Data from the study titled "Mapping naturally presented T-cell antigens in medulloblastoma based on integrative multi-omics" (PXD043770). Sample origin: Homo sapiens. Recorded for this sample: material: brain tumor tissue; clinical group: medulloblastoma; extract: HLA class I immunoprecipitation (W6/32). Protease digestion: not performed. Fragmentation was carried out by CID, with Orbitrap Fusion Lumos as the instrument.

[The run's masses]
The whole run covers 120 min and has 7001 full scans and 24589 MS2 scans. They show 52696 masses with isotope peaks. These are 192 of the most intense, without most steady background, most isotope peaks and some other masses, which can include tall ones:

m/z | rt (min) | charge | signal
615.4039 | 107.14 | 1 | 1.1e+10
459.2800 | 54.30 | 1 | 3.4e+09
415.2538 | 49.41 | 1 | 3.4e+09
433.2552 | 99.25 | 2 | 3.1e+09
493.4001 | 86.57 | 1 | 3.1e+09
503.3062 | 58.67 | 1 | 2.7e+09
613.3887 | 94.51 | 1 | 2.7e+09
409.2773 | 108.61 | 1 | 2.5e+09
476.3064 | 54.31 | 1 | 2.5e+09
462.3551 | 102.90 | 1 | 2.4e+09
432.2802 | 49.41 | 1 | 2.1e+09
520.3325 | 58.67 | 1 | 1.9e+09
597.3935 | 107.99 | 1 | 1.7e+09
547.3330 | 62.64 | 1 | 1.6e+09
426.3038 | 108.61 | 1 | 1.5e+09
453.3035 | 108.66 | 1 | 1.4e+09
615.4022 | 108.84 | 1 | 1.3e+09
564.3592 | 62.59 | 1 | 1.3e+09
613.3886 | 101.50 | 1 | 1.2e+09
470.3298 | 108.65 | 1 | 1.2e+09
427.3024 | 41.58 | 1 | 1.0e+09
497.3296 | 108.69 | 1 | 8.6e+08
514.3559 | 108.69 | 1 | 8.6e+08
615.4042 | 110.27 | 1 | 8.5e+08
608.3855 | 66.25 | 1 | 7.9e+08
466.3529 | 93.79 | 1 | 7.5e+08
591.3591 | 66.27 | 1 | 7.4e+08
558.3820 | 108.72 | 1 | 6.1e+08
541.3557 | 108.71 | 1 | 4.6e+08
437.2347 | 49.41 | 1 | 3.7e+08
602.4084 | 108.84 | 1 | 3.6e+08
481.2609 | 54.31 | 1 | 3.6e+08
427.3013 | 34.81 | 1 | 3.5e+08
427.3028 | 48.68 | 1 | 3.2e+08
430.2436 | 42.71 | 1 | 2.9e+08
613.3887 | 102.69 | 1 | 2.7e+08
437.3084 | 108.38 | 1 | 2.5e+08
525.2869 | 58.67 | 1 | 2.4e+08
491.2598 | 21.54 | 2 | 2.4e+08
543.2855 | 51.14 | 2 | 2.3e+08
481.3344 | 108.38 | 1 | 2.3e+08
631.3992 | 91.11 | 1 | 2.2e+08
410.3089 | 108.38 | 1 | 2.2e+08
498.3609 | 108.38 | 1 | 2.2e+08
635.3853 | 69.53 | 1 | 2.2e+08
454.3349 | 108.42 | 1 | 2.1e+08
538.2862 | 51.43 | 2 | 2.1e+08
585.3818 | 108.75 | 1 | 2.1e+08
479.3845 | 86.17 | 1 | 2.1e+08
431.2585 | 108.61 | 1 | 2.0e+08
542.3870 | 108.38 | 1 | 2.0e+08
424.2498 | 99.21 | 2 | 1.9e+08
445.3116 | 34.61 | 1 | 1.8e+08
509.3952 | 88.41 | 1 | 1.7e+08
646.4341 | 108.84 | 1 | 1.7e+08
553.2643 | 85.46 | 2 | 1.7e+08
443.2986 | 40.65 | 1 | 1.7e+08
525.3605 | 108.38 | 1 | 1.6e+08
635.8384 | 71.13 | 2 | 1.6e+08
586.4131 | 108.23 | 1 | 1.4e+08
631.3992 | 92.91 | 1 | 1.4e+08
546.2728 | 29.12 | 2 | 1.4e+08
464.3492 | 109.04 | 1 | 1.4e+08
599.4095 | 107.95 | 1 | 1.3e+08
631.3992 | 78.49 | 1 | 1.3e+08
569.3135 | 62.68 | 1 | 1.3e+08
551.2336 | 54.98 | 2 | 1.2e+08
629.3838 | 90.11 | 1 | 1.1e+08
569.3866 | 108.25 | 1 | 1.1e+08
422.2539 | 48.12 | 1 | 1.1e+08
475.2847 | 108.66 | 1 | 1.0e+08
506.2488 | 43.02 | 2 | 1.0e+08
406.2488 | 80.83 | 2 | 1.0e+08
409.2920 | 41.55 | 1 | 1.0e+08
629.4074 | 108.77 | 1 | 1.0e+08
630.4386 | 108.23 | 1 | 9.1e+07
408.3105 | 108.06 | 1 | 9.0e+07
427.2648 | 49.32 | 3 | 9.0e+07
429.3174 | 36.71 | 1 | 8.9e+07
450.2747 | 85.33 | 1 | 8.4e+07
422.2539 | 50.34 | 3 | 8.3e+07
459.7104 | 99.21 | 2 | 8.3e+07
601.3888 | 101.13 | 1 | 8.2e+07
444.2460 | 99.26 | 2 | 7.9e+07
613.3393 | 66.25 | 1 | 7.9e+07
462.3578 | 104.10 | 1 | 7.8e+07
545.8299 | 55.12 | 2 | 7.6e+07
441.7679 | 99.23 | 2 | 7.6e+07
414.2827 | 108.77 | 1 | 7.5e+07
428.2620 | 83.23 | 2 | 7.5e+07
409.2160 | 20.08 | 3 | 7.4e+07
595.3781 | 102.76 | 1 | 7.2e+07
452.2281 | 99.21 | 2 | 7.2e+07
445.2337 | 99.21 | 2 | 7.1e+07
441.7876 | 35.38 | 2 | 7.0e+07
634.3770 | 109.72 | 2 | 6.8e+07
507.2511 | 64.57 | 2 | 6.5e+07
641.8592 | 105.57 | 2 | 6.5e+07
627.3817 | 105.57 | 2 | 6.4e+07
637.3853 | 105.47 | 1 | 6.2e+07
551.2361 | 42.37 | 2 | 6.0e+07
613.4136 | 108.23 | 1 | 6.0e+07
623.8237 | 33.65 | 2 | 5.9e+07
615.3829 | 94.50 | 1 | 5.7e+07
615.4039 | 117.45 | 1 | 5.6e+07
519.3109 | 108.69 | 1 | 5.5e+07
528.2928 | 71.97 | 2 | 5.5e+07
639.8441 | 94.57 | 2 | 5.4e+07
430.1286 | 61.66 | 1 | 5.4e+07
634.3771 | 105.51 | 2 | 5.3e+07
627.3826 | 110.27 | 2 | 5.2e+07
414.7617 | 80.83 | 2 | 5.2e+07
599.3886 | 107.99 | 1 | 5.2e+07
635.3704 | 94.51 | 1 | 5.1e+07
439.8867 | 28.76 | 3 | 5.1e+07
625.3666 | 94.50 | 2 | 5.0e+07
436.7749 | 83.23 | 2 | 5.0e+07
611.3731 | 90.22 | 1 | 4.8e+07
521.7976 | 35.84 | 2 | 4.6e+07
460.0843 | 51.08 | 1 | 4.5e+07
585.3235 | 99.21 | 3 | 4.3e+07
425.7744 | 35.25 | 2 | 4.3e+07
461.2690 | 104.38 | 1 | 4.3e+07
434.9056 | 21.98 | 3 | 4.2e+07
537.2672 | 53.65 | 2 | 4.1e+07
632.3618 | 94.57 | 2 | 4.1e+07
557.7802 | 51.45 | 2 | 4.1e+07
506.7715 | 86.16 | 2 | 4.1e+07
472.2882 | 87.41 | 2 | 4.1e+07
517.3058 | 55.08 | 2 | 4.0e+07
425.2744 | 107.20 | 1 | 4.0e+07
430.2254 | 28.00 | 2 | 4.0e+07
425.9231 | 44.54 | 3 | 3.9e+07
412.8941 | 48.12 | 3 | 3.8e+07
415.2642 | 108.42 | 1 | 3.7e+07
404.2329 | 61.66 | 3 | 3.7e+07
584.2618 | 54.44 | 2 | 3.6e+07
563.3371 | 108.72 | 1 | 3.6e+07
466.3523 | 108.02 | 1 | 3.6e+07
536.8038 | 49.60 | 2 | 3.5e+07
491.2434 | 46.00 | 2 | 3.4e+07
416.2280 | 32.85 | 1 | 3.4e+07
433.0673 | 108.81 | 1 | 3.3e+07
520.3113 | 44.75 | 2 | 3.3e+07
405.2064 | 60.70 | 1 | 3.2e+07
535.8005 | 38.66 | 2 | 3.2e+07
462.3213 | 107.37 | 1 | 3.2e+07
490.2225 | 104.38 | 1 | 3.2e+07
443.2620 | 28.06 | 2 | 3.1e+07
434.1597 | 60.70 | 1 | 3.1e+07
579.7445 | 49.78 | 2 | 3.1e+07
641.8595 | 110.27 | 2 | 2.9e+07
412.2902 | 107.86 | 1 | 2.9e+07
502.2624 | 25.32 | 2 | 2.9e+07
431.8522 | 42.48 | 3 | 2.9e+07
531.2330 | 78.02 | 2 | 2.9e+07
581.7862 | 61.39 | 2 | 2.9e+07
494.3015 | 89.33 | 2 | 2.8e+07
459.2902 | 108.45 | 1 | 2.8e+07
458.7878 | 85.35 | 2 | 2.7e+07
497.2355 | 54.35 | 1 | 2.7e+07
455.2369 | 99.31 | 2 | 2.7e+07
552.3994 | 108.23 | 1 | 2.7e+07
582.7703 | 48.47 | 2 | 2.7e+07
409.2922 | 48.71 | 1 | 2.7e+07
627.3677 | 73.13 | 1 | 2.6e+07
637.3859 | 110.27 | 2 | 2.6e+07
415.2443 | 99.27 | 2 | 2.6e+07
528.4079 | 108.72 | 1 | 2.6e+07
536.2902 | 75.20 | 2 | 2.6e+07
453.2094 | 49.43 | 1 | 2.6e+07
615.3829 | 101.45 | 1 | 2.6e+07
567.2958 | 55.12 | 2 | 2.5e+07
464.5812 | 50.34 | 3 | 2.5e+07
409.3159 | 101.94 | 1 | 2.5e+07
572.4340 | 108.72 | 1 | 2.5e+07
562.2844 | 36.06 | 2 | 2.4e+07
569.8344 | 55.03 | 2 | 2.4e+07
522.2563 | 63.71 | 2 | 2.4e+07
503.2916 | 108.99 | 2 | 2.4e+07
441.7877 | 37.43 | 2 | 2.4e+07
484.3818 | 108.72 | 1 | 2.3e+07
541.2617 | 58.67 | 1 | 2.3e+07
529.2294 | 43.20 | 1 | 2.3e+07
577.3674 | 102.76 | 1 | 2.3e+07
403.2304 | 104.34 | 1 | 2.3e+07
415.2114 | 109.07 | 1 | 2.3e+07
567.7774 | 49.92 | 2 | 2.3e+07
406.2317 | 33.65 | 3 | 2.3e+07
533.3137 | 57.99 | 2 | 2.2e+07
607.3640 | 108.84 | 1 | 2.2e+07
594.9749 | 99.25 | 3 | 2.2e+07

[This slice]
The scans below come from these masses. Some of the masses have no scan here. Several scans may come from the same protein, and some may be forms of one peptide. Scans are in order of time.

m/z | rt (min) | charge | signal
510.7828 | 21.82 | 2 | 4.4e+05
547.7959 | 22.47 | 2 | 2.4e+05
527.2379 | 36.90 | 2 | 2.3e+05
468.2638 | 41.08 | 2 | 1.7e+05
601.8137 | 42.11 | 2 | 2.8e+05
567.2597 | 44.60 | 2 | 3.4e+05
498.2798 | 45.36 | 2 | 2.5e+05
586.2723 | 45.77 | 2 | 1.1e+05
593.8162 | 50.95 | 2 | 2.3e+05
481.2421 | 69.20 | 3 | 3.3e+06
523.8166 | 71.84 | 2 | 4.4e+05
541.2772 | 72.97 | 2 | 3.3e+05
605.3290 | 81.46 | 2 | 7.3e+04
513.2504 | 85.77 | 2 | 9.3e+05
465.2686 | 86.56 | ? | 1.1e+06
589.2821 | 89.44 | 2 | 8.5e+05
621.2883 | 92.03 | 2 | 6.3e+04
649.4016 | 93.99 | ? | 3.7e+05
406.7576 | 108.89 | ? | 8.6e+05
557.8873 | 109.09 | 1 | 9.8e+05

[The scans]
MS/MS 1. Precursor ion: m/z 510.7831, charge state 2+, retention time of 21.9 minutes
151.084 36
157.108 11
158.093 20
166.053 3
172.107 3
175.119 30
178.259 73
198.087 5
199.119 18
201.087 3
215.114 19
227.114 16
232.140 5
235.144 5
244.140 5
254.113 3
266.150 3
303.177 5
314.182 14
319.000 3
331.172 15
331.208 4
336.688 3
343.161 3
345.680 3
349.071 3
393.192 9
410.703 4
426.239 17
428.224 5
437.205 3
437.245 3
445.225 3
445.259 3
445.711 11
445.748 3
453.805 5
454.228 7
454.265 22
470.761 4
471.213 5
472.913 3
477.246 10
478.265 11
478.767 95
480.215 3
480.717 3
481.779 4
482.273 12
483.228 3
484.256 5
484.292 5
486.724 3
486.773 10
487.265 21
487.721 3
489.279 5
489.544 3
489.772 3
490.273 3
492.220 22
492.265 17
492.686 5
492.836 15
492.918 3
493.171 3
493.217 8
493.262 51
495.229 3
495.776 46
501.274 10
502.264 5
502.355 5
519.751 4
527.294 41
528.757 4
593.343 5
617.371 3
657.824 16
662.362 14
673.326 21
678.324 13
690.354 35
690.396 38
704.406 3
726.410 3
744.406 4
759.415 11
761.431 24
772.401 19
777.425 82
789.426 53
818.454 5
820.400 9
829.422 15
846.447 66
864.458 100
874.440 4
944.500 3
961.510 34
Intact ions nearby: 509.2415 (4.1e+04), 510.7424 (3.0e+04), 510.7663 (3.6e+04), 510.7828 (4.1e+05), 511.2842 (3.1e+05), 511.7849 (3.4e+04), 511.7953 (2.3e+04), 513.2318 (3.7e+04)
Proposed sequence: RSSPVYVGR
ID confidence: 99%
Next best: nothing close
Protein: Protein-glutamine gamma-glutamyltransferase 2 (TGM2, P21980)
Fragment ions:
- y1-H2O, 157.108
- y1-NH3, 158.093
- y1, 175.119
- y2-NH3, 215.114
- b2-NH3, 227.114
- y2, 232.140
- b2, 244.140
- a3, 303.177
- y3-NH3, 314.182
- b3, 331.172
- y3, 331.208
- b6^2, 345.680
- b4, 428.224
- y4-NH3, 477.246
- b5, 527.294
- y5, 593.343
- a6, 662.362
- b6-NH3, 673.326
- b6, 690.354
- y6, 690.396
- y7-H2O, 759.415
- a7, 761.431
- b7-NH3, 772.401
- y7, 777.425
- b7, 789.426
- a8, 818.454
- b8-NH3, 829.422
- b8, 846.447
- y8, 864.458

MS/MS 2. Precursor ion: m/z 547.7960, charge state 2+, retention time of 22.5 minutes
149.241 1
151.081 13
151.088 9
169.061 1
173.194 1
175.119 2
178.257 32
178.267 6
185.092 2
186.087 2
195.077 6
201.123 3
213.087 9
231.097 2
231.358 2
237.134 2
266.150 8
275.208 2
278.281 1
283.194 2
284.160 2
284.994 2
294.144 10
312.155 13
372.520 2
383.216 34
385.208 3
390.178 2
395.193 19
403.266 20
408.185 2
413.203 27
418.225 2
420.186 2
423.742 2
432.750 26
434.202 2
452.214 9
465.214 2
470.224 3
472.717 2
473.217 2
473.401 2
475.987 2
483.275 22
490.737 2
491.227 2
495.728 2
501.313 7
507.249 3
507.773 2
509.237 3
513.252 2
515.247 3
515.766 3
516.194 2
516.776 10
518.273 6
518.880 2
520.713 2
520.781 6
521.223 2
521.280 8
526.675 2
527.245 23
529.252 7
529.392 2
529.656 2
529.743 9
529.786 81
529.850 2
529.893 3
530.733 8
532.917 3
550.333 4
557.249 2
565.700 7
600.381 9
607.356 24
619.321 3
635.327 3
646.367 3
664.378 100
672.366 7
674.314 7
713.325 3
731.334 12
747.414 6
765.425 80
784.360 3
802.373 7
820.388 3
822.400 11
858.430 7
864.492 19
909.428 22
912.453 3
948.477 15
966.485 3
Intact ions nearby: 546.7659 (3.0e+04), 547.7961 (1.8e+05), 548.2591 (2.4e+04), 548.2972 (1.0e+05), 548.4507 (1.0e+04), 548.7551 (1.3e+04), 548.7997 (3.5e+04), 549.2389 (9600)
Proposed sequence: ETVTGGFGAKK
ID confidence: 99%
Next best: nothing close
Protein: Coiled-coil domain-containing protein 86 (CCDC86, Q9H6F5)
Fragment ions:
- int. TV, 201.123
- b2-H2O, 213.087
- b2, 231.097
- y2, 275.208
- b3-H2O, 312.155
- y8^2, 383.216
- y4, 403.266
- b4-H2O, 413.203
- y9-H2O^2, 423.742
- y9^2, 432.750
- b5-H2O, 470.224
- y10^2, 483.275
- b6-H2O, 527.245
- y5, 550.333
- y6, 607.356
- y7, 664.378
- b7-H2O, 674.314
- b8-H2O, 731.334
- y8-H2O, 747.414
- y8, 765.425
- b9-H2O, 802.373
- b9, 820.388
- y9, 864.492
- b10, 948.477

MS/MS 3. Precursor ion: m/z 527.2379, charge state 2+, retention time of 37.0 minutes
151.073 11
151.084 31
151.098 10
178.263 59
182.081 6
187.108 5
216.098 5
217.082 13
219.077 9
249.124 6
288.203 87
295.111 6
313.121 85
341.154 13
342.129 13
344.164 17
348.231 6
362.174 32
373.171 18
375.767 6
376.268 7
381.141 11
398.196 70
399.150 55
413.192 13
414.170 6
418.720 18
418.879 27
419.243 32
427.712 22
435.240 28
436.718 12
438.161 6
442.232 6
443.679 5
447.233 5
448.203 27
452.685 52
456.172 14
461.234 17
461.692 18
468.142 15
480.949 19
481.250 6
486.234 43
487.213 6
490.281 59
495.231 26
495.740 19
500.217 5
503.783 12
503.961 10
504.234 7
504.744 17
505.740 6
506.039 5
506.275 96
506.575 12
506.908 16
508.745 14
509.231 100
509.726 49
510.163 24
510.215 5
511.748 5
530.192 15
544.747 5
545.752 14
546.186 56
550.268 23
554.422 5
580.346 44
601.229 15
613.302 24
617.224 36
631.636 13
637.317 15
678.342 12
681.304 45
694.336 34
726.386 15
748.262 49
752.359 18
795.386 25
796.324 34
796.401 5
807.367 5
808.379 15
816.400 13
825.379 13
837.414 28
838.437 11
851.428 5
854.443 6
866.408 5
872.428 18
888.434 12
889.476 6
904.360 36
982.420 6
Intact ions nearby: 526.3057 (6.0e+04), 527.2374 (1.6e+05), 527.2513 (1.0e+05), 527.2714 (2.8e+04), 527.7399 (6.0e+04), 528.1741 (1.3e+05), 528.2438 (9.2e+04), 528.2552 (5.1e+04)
Proposed sequence: EETGMAM[+15.9949]RI
ID confidence: 65%
Next best: EETGM[+15.9949]AMRI [35%]
The fragments leave the site open.
Protein: Protein-glutamine gamma-glutamyltransferase 2 (TGM2, P21980)
Fragment ions (first sequence):
- y2, 288.203
- b3-H2O, 342.129
- y7^2, 398.196
- b4-H2O, 399.150
- y3, 435.240
- b8-H2O^2, 452.685
- b8^2, 461.692
- y4, 506.275
- b5-H2O, 530.192
- b6-H2O, 601.229
- y5, 637.317
- y6, 694.336
- b7-H2O, 748.262
- y7, 795.386
- b8-H2O, 904.360

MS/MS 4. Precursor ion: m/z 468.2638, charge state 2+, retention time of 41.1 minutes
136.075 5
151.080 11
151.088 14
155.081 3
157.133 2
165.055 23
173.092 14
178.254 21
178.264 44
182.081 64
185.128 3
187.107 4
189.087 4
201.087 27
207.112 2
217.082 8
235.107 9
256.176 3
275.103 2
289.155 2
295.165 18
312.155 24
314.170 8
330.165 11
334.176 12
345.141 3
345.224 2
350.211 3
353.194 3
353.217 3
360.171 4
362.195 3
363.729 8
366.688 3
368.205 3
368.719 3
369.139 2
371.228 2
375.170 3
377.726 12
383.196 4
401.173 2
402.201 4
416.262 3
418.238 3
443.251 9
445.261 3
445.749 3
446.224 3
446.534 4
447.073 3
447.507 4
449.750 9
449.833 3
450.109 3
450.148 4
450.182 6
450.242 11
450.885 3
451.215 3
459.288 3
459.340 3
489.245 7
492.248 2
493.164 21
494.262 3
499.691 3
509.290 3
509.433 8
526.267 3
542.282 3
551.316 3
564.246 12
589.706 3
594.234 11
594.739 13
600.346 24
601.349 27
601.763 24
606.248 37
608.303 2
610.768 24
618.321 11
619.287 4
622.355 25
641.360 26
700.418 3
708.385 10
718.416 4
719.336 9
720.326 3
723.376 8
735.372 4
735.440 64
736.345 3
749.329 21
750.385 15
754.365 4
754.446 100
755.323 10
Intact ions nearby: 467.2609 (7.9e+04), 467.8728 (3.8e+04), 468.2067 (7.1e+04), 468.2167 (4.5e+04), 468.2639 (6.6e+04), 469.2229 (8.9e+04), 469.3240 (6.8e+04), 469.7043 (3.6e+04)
Proposed sequence: AELKAQLY
ID confidence: 95%
Next best: nothing close
Protein: Colorectal mutant cancer protein (MCC, P23508)
Fragment ions:
- Imm-Y, 136.075
- a2, 173.092
- y1, 182.081
- b2, 201.087
- y2, 295.165
- b3, 314.170
- int. ELK-H2O, 353.217
- b7-H2O^2, 368.719
- int. ELK, 371.228
- b7^2, 377.726
- y4, 494.262
- y5, 622.355
- b6, 641.360
- y6-NH3, 718.416
- y6, 735.440
- b7, 754.446

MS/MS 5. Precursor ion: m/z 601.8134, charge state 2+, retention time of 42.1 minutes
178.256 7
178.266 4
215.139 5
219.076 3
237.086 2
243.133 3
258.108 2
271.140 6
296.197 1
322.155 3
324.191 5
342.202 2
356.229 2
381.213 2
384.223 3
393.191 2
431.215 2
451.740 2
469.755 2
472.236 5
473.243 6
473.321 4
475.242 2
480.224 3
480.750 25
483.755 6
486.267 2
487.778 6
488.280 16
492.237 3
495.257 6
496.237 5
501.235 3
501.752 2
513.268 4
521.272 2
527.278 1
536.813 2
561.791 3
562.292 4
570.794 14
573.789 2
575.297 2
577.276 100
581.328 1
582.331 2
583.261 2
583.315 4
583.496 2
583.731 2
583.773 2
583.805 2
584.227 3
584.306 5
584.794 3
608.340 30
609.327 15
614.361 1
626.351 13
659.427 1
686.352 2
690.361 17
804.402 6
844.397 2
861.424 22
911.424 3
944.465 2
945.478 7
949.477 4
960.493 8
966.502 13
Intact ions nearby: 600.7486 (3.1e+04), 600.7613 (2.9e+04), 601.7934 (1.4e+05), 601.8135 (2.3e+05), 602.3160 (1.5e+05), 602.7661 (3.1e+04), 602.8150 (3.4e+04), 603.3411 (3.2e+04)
Proposed sequence: EIVGNLPSAM[+15.9949]R
ID confidence: 99%
Next best: nothing close
Protein: Kelch-like protein 23 (KLHL23, Q8NBE8)
Fragment ions:
- a2, 215.139
- b2, 243.133
- int. VGN, 271.140
- y2, 322.155
- b3-H2O, 324.191
- b3, 342.202
- b4-H2O, 381.213
- int. IVGN, 384.223
- y3, 393.191
- y8^2, 431.215
- y9-NH3^2, 472.236
- y4, 480.224
- y9^2, 480.750
- b5-H2O, 495.257
- b5-NH3, 496.237
- b5, 513.268
- y5, 577.276
- b6-H2O, 608.340
- b6-NH3, 609.327
- b6, 626.351
- y6, 690.361
- y7, 804.402
- y8-NH3, 844.397
- y8, 861.424
- y9, 960.493

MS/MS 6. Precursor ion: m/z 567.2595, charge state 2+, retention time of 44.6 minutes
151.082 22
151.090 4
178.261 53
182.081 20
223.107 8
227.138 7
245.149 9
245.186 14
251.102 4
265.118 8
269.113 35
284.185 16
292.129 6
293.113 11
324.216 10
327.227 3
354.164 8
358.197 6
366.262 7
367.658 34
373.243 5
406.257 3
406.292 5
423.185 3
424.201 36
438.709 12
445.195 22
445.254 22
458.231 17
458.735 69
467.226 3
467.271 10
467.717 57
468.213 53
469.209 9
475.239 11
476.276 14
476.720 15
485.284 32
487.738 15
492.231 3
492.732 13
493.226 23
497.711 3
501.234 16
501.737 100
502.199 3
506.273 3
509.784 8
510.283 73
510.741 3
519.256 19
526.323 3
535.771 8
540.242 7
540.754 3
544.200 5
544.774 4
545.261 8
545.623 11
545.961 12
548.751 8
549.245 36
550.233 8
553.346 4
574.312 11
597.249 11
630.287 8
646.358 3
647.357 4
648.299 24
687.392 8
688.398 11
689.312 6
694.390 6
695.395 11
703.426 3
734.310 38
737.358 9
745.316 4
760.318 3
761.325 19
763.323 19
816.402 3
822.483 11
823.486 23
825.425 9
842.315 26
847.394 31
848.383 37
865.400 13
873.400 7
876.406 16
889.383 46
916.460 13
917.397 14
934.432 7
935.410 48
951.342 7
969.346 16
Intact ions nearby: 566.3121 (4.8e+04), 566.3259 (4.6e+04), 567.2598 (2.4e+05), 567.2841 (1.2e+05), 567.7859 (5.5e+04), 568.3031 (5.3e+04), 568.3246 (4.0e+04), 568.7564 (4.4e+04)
Proposed sequence: QELDEHISY
ID confidence: 99%
Next best: nothing close
Protein: Exocyst complex component 5 (EXOC5, O00471)
Fragment ions:
- y1, 182.081
- y2-H2O, 251.102
- y2, 269.113
- b3-NH3, 354.164
- b6-H2O^2, 367.658
- b7-H2O^2, 424.201
- y7^2, 438.709
- int. EHIS, 467.226
- b8-H2O^2, 467.717
- b4-H2O, 468.213
- b8^2, 476.720
- y4, 519.256
- b5-H2O, 597.249
- y5-H2O, 630.287
- y5, 648.299
- b6-H2O, 734.310
- y6-H2O, 745.316
- y6, 763.323
- b7-H2O, 847.394
- b7-NH3, 848.383
- b7, 865.400
- y7, 876.406
- b8-H2O, 934.432
- b8-NH3, 935.410

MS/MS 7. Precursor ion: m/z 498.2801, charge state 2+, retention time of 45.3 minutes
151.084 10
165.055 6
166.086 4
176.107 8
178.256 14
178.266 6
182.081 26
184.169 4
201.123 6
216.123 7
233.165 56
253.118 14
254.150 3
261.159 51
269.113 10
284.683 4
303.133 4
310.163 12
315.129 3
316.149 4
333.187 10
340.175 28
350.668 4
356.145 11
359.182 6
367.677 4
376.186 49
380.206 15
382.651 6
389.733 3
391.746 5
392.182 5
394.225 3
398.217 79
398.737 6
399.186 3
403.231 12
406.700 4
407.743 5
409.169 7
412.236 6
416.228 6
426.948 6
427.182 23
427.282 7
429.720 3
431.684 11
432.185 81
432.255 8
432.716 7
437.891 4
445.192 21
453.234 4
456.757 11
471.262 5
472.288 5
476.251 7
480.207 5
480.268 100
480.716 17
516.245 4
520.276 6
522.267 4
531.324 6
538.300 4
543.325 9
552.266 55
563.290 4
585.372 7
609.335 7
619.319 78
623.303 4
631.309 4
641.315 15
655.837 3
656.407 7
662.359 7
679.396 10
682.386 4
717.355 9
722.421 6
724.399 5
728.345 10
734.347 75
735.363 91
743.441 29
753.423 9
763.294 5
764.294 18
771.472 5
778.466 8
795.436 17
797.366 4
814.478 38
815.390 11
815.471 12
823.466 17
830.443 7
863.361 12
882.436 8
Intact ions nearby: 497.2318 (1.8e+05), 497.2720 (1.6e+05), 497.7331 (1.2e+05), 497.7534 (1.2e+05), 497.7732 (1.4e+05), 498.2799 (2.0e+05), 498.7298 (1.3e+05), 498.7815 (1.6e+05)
Proposed sequence: ATTLRLSAY
ID confidence: 90%
Next best: nothing close
Protein: [F-actin]-monooxygenase MICAL3 (MICAL3, Q7RTP6)
Fragment ions:
- y1, 182.081
- y2, 253.118
- b8-H2O^2, 398.737
- y7-H2O^2, 403.231
- b8^2, 407.743
- y7^2, 412.236
- y4, 453.234
- b5, 543.325
- y5, 609.335
- b6, 656.407
- y6, 722.421
- b7, 743.441
- b8, 814.478
- y7, 823.466
Probable co-eluting peptide: IFSQKPEF [z=2] - y1 166.086, b2 261.159, y3 392.182, b4 476.251, y4 520.276, y6 735.363, b7 830.443, y7 882.436

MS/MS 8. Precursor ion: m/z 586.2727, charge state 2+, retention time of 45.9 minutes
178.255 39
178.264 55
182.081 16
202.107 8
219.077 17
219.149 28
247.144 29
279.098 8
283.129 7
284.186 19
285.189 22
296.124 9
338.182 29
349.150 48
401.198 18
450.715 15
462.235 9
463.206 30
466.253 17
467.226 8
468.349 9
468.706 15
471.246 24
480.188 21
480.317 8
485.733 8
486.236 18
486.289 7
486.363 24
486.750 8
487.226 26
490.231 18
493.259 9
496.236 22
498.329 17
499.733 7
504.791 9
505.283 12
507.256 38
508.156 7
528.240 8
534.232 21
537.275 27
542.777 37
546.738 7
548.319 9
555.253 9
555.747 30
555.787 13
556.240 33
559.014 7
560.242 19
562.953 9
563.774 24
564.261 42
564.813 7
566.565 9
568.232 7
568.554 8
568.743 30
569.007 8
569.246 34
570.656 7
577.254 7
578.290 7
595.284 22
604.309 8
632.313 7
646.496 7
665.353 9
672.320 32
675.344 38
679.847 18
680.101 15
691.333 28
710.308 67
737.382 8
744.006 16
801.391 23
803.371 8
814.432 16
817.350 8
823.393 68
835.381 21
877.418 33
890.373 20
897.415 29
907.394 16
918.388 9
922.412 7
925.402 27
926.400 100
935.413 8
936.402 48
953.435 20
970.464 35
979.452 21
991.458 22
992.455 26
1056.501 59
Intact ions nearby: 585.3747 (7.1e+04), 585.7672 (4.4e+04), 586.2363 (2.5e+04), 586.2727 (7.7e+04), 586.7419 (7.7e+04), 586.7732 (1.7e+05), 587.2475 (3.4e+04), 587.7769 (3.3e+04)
Proposed sequence: NSFLDQEYR
ID confidence: 99%
Next best: nothing close
Protein: Connector enhancer of kinase suppressor of ras 2 (CNKSR2, Q8WXI2)
Fragment ions:
- y2, 338.182
- b3, 349.150
- b4, 462.235
- y3, 467.226
- y7^2, 485.733
- b5-NH3, 560.242
- b5, 577.254
- y4, 595.284
- y5, 710.308
- y6, 823.393
- y7-NH3, 953.435
- y7, 970.464

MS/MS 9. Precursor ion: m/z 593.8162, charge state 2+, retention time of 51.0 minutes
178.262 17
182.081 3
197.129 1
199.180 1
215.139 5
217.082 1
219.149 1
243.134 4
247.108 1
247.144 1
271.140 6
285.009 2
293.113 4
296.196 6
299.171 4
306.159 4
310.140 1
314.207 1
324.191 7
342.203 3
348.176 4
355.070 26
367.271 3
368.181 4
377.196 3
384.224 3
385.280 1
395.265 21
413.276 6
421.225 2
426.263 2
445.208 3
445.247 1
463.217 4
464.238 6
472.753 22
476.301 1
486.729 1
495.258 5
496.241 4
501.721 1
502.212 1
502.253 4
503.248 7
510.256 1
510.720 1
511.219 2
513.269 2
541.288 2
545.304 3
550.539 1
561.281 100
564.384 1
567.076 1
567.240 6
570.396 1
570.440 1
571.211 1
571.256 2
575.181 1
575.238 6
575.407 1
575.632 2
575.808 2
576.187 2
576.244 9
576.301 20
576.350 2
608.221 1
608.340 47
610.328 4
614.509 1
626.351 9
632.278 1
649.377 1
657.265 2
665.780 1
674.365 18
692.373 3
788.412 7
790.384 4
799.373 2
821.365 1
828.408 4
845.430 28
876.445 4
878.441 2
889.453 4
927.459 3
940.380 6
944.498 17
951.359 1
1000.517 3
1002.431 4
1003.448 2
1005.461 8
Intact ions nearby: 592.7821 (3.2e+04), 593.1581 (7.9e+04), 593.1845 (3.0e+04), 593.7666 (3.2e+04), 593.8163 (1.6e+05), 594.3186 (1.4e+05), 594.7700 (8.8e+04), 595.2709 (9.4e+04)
Against scan 5, this peptide measures about 15.99 Da lighter. Shared peaks include scan 5's b2, b3, b5 and b6. Moved by the same mass: scan 5's y2 to 306.159, y3 to 377.196, y5 to 561.281, y6 to 674.365, y7 to 788.412.
Proposed sequence: EIVGNLPSAMR
ID confidence: 99%
Next best: nothing close
Protein: Kelch-like protein 23 (KLHL23, Q8NBE8)
Fragment ions:
- a2, 215.139
- b2, 243.134
- int. VGN, 271.140
- y2, 306.159
- a3, 314.207
- b3-H2O, 324.191
- b3, 342.203
- y3, 377.196
- int. IVGN, 384.224
- y9-NH3^2, 464.238
- y9^2, 472.753
- b5-H2O, 495.258
- b5-NH3, 496.241
- b5, 513.269
- y5, 561.281
- b6-H2O, 608.340
- b6, 626.351
- y6, 674.365
- y7, 788.412
- y8-NH3, 828.408
- y8, 845.430
- y9, 944.498

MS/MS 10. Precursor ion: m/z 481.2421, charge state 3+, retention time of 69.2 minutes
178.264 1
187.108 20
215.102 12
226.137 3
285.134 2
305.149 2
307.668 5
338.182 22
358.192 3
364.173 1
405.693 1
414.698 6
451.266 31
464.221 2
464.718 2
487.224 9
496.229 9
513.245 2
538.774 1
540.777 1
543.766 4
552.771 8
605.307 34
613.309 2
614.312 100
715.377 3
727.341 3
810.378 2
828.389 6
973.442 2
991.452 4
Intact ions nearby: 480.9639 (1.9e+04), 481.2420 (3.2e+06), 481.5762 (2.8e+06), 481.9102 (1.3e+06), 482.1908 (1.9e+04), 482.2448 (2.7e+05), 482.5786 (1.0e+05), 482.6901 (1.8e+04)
Proposed sequence: EAALSRSM[+15.9949]ELYR
ID confidence: 90%
Next best: nothing close
Protein: VPS9 domain-containing protein 1 (VPS9D1, Q9Y2B5)
Fragment ions:
- y3^2, 226.137
- y2, 338.182
- b7^2, 358.192
- y5^2, 364.173
- y3, 451.266
- b9-H2O^2, 487.224
- b9^2, 496.229
- b10-H2O^2, 543.766
- b10^2, 552.771
- b7, 715.377
- y5, 727.341
- b9-H2O, 973.442
- b9, 991.452

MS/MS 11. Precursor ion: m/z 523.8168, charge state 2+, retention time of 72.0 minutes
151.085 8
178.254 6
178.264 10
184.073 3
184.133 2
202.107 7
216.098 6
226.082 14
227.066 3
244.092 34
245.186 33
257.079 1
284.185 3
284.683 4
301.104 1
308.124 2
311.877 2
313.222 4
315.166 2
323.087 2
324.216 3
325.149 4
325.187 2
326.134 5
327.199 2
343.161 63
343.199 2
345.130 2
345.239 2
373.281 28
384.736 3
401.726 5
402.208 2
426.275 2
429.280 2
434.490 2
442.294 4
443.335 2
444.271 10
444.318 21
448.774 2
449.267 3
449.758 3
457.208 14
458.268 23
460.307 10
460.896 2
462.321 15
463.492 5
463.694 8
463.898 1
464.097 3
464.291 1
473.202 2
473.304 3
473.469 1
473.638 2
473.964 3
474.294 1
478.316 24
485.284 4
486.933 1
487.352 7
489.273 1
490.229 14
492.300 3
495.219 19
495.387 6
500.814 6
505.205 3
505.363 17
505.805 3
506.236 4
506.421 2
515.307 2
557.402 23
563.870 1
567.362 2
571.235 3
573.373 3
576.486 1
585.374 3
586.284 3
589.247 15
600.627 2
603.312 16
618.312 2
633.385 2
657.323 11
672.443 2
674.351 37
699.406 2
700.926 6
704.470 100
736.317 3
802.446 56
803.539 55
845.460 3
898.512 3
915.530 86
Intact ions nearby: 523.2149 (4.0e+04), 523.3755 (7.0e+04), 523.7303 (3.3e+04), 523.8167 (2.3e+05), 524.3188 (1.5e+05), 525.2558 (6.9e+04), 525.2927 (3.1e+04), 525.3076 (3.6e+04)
Proposed sequence: NEVFLAKLI
ID confidence: 99%
Next best: nothing close
Protein: T-complex protein 1 subunit theta (CCT8, P50990)
Fragment ions:
- a2, 216.098
- b2-H2O, 226.082
- b2-NH3, 227.066
- b2, 244.092
- y2, 245.186
- int. LAK, 313.222
- a3, 315.166
- b3-H2O, 325.149
- b3-NH3, 326.134
- b3, 343.161
- y3, 373.281
- b7^2, 401.726
- y4, 444.318
- b8-H2O^2, 449.267
- b8-NH3^2, 449.758
- b8^2, 458.268
- b4-NH3, 473.202
- int. EVFL, 489.273
- b4, 490.229
- prec-NH3^2, 515.307
- y5, 557.402
- b5-NH3, 586.284
- b5, 603.312
- b6-NH3, 657.323
- b6, 674.351
- y6, 704.470
- b7, 802.446
- y7, 803.539
- b8, 915.530

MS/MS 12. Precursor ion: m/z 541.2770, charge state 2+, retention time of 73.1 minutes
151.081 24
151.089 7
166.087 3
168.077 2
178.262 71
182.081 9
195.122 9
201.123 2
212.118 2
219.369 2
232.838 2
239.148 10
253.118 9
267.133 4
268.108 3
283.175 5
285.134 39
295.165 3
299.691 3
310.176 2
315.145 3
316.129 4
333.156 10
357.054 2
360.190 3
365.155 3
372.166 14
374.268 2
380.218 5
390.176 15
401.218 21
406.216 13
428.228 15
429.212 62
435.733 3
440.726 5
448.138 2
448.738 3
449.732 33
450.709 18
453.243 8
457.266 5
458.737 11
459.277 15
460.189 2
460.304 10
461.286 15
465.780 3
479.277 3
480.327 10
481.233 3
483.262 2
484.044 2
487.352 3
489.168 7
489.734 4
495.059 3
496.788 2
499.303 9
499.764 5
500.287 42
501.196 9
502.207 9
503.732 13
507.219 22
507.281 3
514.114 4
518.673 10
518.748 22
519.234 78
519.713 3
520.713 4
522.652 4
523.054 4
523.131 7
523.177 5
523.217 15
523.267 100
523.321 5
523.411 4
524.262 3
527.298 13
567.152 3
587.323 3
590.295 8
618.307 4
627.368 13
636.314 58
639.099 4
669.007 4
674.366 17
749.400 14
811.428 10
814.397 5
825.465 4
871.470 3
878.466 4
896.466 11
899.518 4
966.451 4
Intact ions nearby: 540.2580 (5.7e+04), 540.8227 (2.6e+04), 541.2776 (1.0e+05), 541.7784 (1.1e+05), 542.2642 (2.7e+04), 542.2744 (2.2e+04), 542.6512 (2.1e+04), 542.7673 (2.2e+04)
Proposed sequence: QGFLVFHSF
ID confidence: 99%
Next best: nothing close
Protein: Tubulin alpha-1A chain (TUBA1A, Q71U36) (or a close relative)
Fragment ions:
- y1, 166.087
- b2-H2O, 168.077
- y2, 253.118
- b3-H2O, 315.145
- b3-NH3, 316.129
- b3, 333.156
- y3-H2O, 372.166
- y3, 390.176
- b7-H2O^2, 406.216
- b4-H2O, 428.228
- b4-NH3, 429.212
- y7^2, 448.738
- b8-H2O^2, 449.732
- b8^2, 458.737
- y4-H2O, 519.234
- b5-H2O, 527.298
- y5-H2O, 618.307
- y5, 636.314
- b6-H2O, 674.366
- y6, 749.400
- b7-H2O, 811.428
- y7, 896.466

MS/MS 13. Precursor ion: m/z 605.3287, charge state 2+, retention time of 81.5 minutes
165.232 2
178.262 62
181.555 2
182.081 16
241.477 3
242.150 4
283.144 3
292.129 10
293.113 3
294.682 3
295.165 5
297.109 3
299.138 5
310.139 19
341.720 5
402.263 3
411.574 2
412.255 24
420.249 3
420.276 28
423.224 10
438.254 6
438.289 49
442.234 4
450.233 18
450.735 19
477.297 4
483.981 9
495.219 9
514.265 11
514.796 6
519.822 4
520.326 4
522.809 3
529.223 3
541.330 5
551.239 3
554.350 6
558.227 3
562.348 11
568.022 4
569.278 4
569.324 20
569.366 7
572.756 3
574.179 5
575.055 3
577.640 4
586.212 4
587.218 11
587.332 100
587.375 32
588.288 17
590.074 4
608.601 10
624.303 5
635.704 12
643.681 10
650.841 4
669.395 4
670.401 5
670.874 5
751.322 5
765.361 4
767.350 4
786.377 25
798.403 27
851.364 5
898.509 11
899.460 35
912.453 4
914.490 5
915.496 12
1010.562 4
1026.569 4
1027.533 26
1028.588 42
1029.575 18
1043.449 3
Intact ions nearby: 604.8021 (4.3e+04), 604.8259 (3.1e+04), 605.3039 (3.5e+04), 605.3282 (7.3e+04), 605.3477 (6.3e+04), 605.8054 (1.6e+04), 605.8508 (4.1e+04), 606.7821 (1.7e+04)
Proposed sequence: IALNPTGTFLY
ID confidence: 85%
Next best: nothing close
Protein: Kinesin-like protein KIF21A (KIF21A, Q7Z4S6)
Fragment ions:
- y1, 182.081
- y2, 295.165
- b4, 412.255
- y3, 442.234
- y7, 798.403
- y8, 912.453
- b9, 915.496
- b10-H2O, 1010.562
- b10, 1028.588

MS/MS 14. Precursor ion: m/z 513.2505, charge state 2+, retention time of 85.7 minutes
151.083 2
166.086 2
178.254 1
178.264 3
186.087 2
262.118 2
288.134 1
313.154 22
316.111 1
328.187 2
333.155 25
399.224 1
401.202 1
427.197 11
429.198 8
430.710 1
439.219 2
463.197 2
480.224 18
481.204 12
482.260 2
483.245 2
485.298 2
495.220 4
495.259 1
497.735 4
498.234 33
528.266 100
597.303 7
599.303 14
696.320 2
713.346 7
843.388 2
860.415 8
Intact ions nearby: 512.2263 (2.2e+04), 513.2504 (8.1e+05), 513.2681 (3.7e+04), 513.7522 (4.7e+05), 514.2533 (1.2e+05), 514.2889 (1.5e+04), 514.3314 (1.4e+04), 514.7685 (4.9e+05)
Proposed sequence: AEDLVANFF
ID confidence: 99%
Next best: nothing close
Protein: Proteasome activator complex subunit 3 (PSME3, P61289)
Fragment ions:
- y1, 166.086
- int. AN, 186.087
- int. NF, 262.118
- y2, 313.154
- b3, 316.111
- int. DLV, 328.187
- int. ANF, 333.155
- int. DLVA, 399.224
- a4, 401.202
- y3, 427.197
- b4, 429.198
- y4-H2O, 480.224
- y4-NH3, 481.204
- y4, 498.234
- b5, 528.266
- y5, 597.303
- b6, 599.303
- b7-NH3, 696.320
- b7, 713.346
- b8-NH3, 843.388
- b8, 860.415

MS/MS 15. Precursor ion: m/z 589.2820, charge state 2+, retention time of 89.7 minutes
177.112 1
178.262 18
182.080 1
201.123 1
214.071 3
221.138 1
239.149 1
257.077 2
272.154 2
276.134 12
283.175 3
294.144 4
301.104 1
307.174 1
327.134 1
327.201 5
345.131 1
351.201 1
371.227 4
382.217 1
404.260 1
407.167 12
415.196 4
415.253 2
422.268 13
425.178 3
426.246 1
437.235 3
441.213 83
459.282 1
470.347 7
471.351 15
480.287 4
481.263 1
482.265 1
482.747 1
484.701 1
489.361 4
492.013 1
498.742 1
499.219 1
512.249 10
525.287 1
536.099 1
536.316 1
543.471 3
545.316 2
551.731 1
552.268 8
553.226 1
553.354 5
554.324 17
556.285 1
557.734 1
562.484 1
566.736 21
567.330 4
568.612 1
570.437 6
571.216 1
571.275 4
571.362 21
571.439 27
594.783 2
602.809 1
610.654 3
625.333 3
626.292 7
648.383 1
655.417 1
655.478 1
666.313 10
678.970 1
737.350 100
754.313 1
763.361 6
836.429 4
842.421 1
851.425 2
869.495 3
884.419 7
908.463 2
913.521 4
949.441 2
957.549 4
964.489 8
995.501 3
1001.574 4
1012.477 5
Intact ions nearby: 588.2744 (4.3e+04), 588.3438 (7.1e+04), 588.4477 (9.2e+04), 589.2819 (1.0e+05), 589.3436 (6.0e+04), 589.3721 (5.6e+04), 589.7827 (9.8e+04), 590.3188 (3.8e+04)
Proposed sequence: YYPELAFQF
ID confidence: 99%
Next best: nothing close
Protein: Protein XRP2 (RP2, O75695)
Fragment ions:
- y2-H2O, 276.134
- y2, 294.144
- b2, 327.134
- y3, 441.213
- y4, 512.249
- b4, 553.226
- y5, 625.333
- b5, 666.313
- b6, 737.350
- y7, 851.425
- b7, 884.419
- b8, 1012.477

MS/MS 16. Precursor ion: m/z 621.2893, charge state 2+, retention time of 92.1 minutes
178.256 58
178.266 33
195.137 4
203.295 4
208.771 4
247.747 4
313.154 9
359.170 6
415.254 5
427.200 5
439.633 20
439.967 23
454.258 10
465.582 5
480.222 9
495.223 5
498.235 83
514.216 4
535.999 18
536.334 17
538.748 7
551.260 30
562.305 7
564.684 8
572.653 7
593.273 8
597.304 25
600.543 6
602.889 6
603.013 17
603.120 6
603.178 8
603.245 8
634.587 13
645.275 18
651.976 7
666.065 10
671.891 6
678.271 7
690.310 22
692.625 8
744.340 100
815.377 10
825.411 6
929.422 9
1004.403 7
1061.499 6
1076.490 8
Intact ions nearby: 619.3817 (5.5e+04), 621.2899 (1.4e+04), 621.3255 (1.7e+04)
Relative to scan 14, this peptide measures about 216.08 Da heavier. Shared peaks include that scan's y2, y3, y4 and y5. Shifted by that mass: that scan's b4 to 645.275 (b6 here), b5 to 744.340 (b7 here), b6 to 815.377 (b8 here), b7 to 929.422 (b9 here), b8 to 1076.490 (b10 here).
Proposed sequence: SEAEDLVANFF
ID confidence: 99%
Next best: nothing close
Protein: Proteasome activator complex subunit 3 (PSME3, P61289)
Fragment ions:
- y2, 313.154
- y3, 427.200
- y4-H2O, 480.222
- y4, 498.235
- y5, 597.304
- b6, 645.275
- b7, 744.340
- b8, 815.377
- y7, 825.411
- b9, 929.422
- b10, 1076.490

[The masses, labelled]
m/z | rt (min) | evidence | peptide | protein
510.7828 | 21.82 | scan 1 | RSSPVYVGR | TGM2
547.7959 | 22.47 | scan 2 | ETVTGGFGAKK | CCDC86
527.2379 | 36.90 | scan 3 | EETGMAM[+15.9949]RI (site uncertain) | TGM2
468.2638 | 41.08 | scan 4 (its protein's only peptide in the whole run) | AELKAQLY | MCC (rests on one peptide)
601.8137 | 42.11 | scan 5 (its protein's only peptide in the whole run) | EIVGNLPSAM[+15.9949]R | KLHL23 (rests on one peptide)
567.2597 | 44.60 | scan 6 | QELDEHISY | EXOC5
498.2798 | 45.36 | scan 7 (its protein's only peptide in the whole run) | ATTLRLSAY | MICAL3 (rests on one peptide)
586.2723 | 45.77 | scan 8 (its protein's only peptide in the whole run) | NSFLDQEYR | CNKSR2 (rests on one peptide)
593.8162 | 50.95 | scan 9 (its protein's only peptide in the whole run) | EIVGNLPSAMR | KLHL23 (rests on one peptide)
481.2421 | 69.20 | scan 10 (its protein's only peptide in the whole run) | EAALSRSM[+15.9949]ELYR | VPS9D1 (rests on one peptide)
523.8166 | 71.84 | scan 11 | NEVFLAKLI | CCT8
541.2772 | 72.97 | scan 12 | QGFLVFHSF | TUBA1A (or a close relative)
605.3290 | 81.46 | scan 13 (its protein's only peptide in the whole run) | IALNPTGTFLY | KIF21A (rests on one peptide)
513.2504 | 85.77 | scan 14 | AEDLVANFF | PSME3
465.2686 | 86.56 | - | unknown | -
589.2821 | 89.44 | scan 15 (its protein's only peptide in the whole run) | YYPELAFQF | RP2 (rests on one peptide)
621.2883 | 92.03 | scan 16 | SEAEDLVANFF | PSME3
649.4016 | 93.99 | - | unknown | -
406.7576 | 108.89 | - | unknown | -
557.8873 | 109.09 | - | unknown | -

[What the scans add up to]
- Scans 1 and 3: 2 peptides of Protein-glutamine gamma-glutamyltransferase 2 (TGM2, P21980). These scans cover residues 214-222 and 469-477 of its 687 residues.
- Scans 14 and 16: 2 peptides of Proteasome activator complex subunit 3 (PSME3, P61289). These scans cover residues 24-34 of its 254 residues.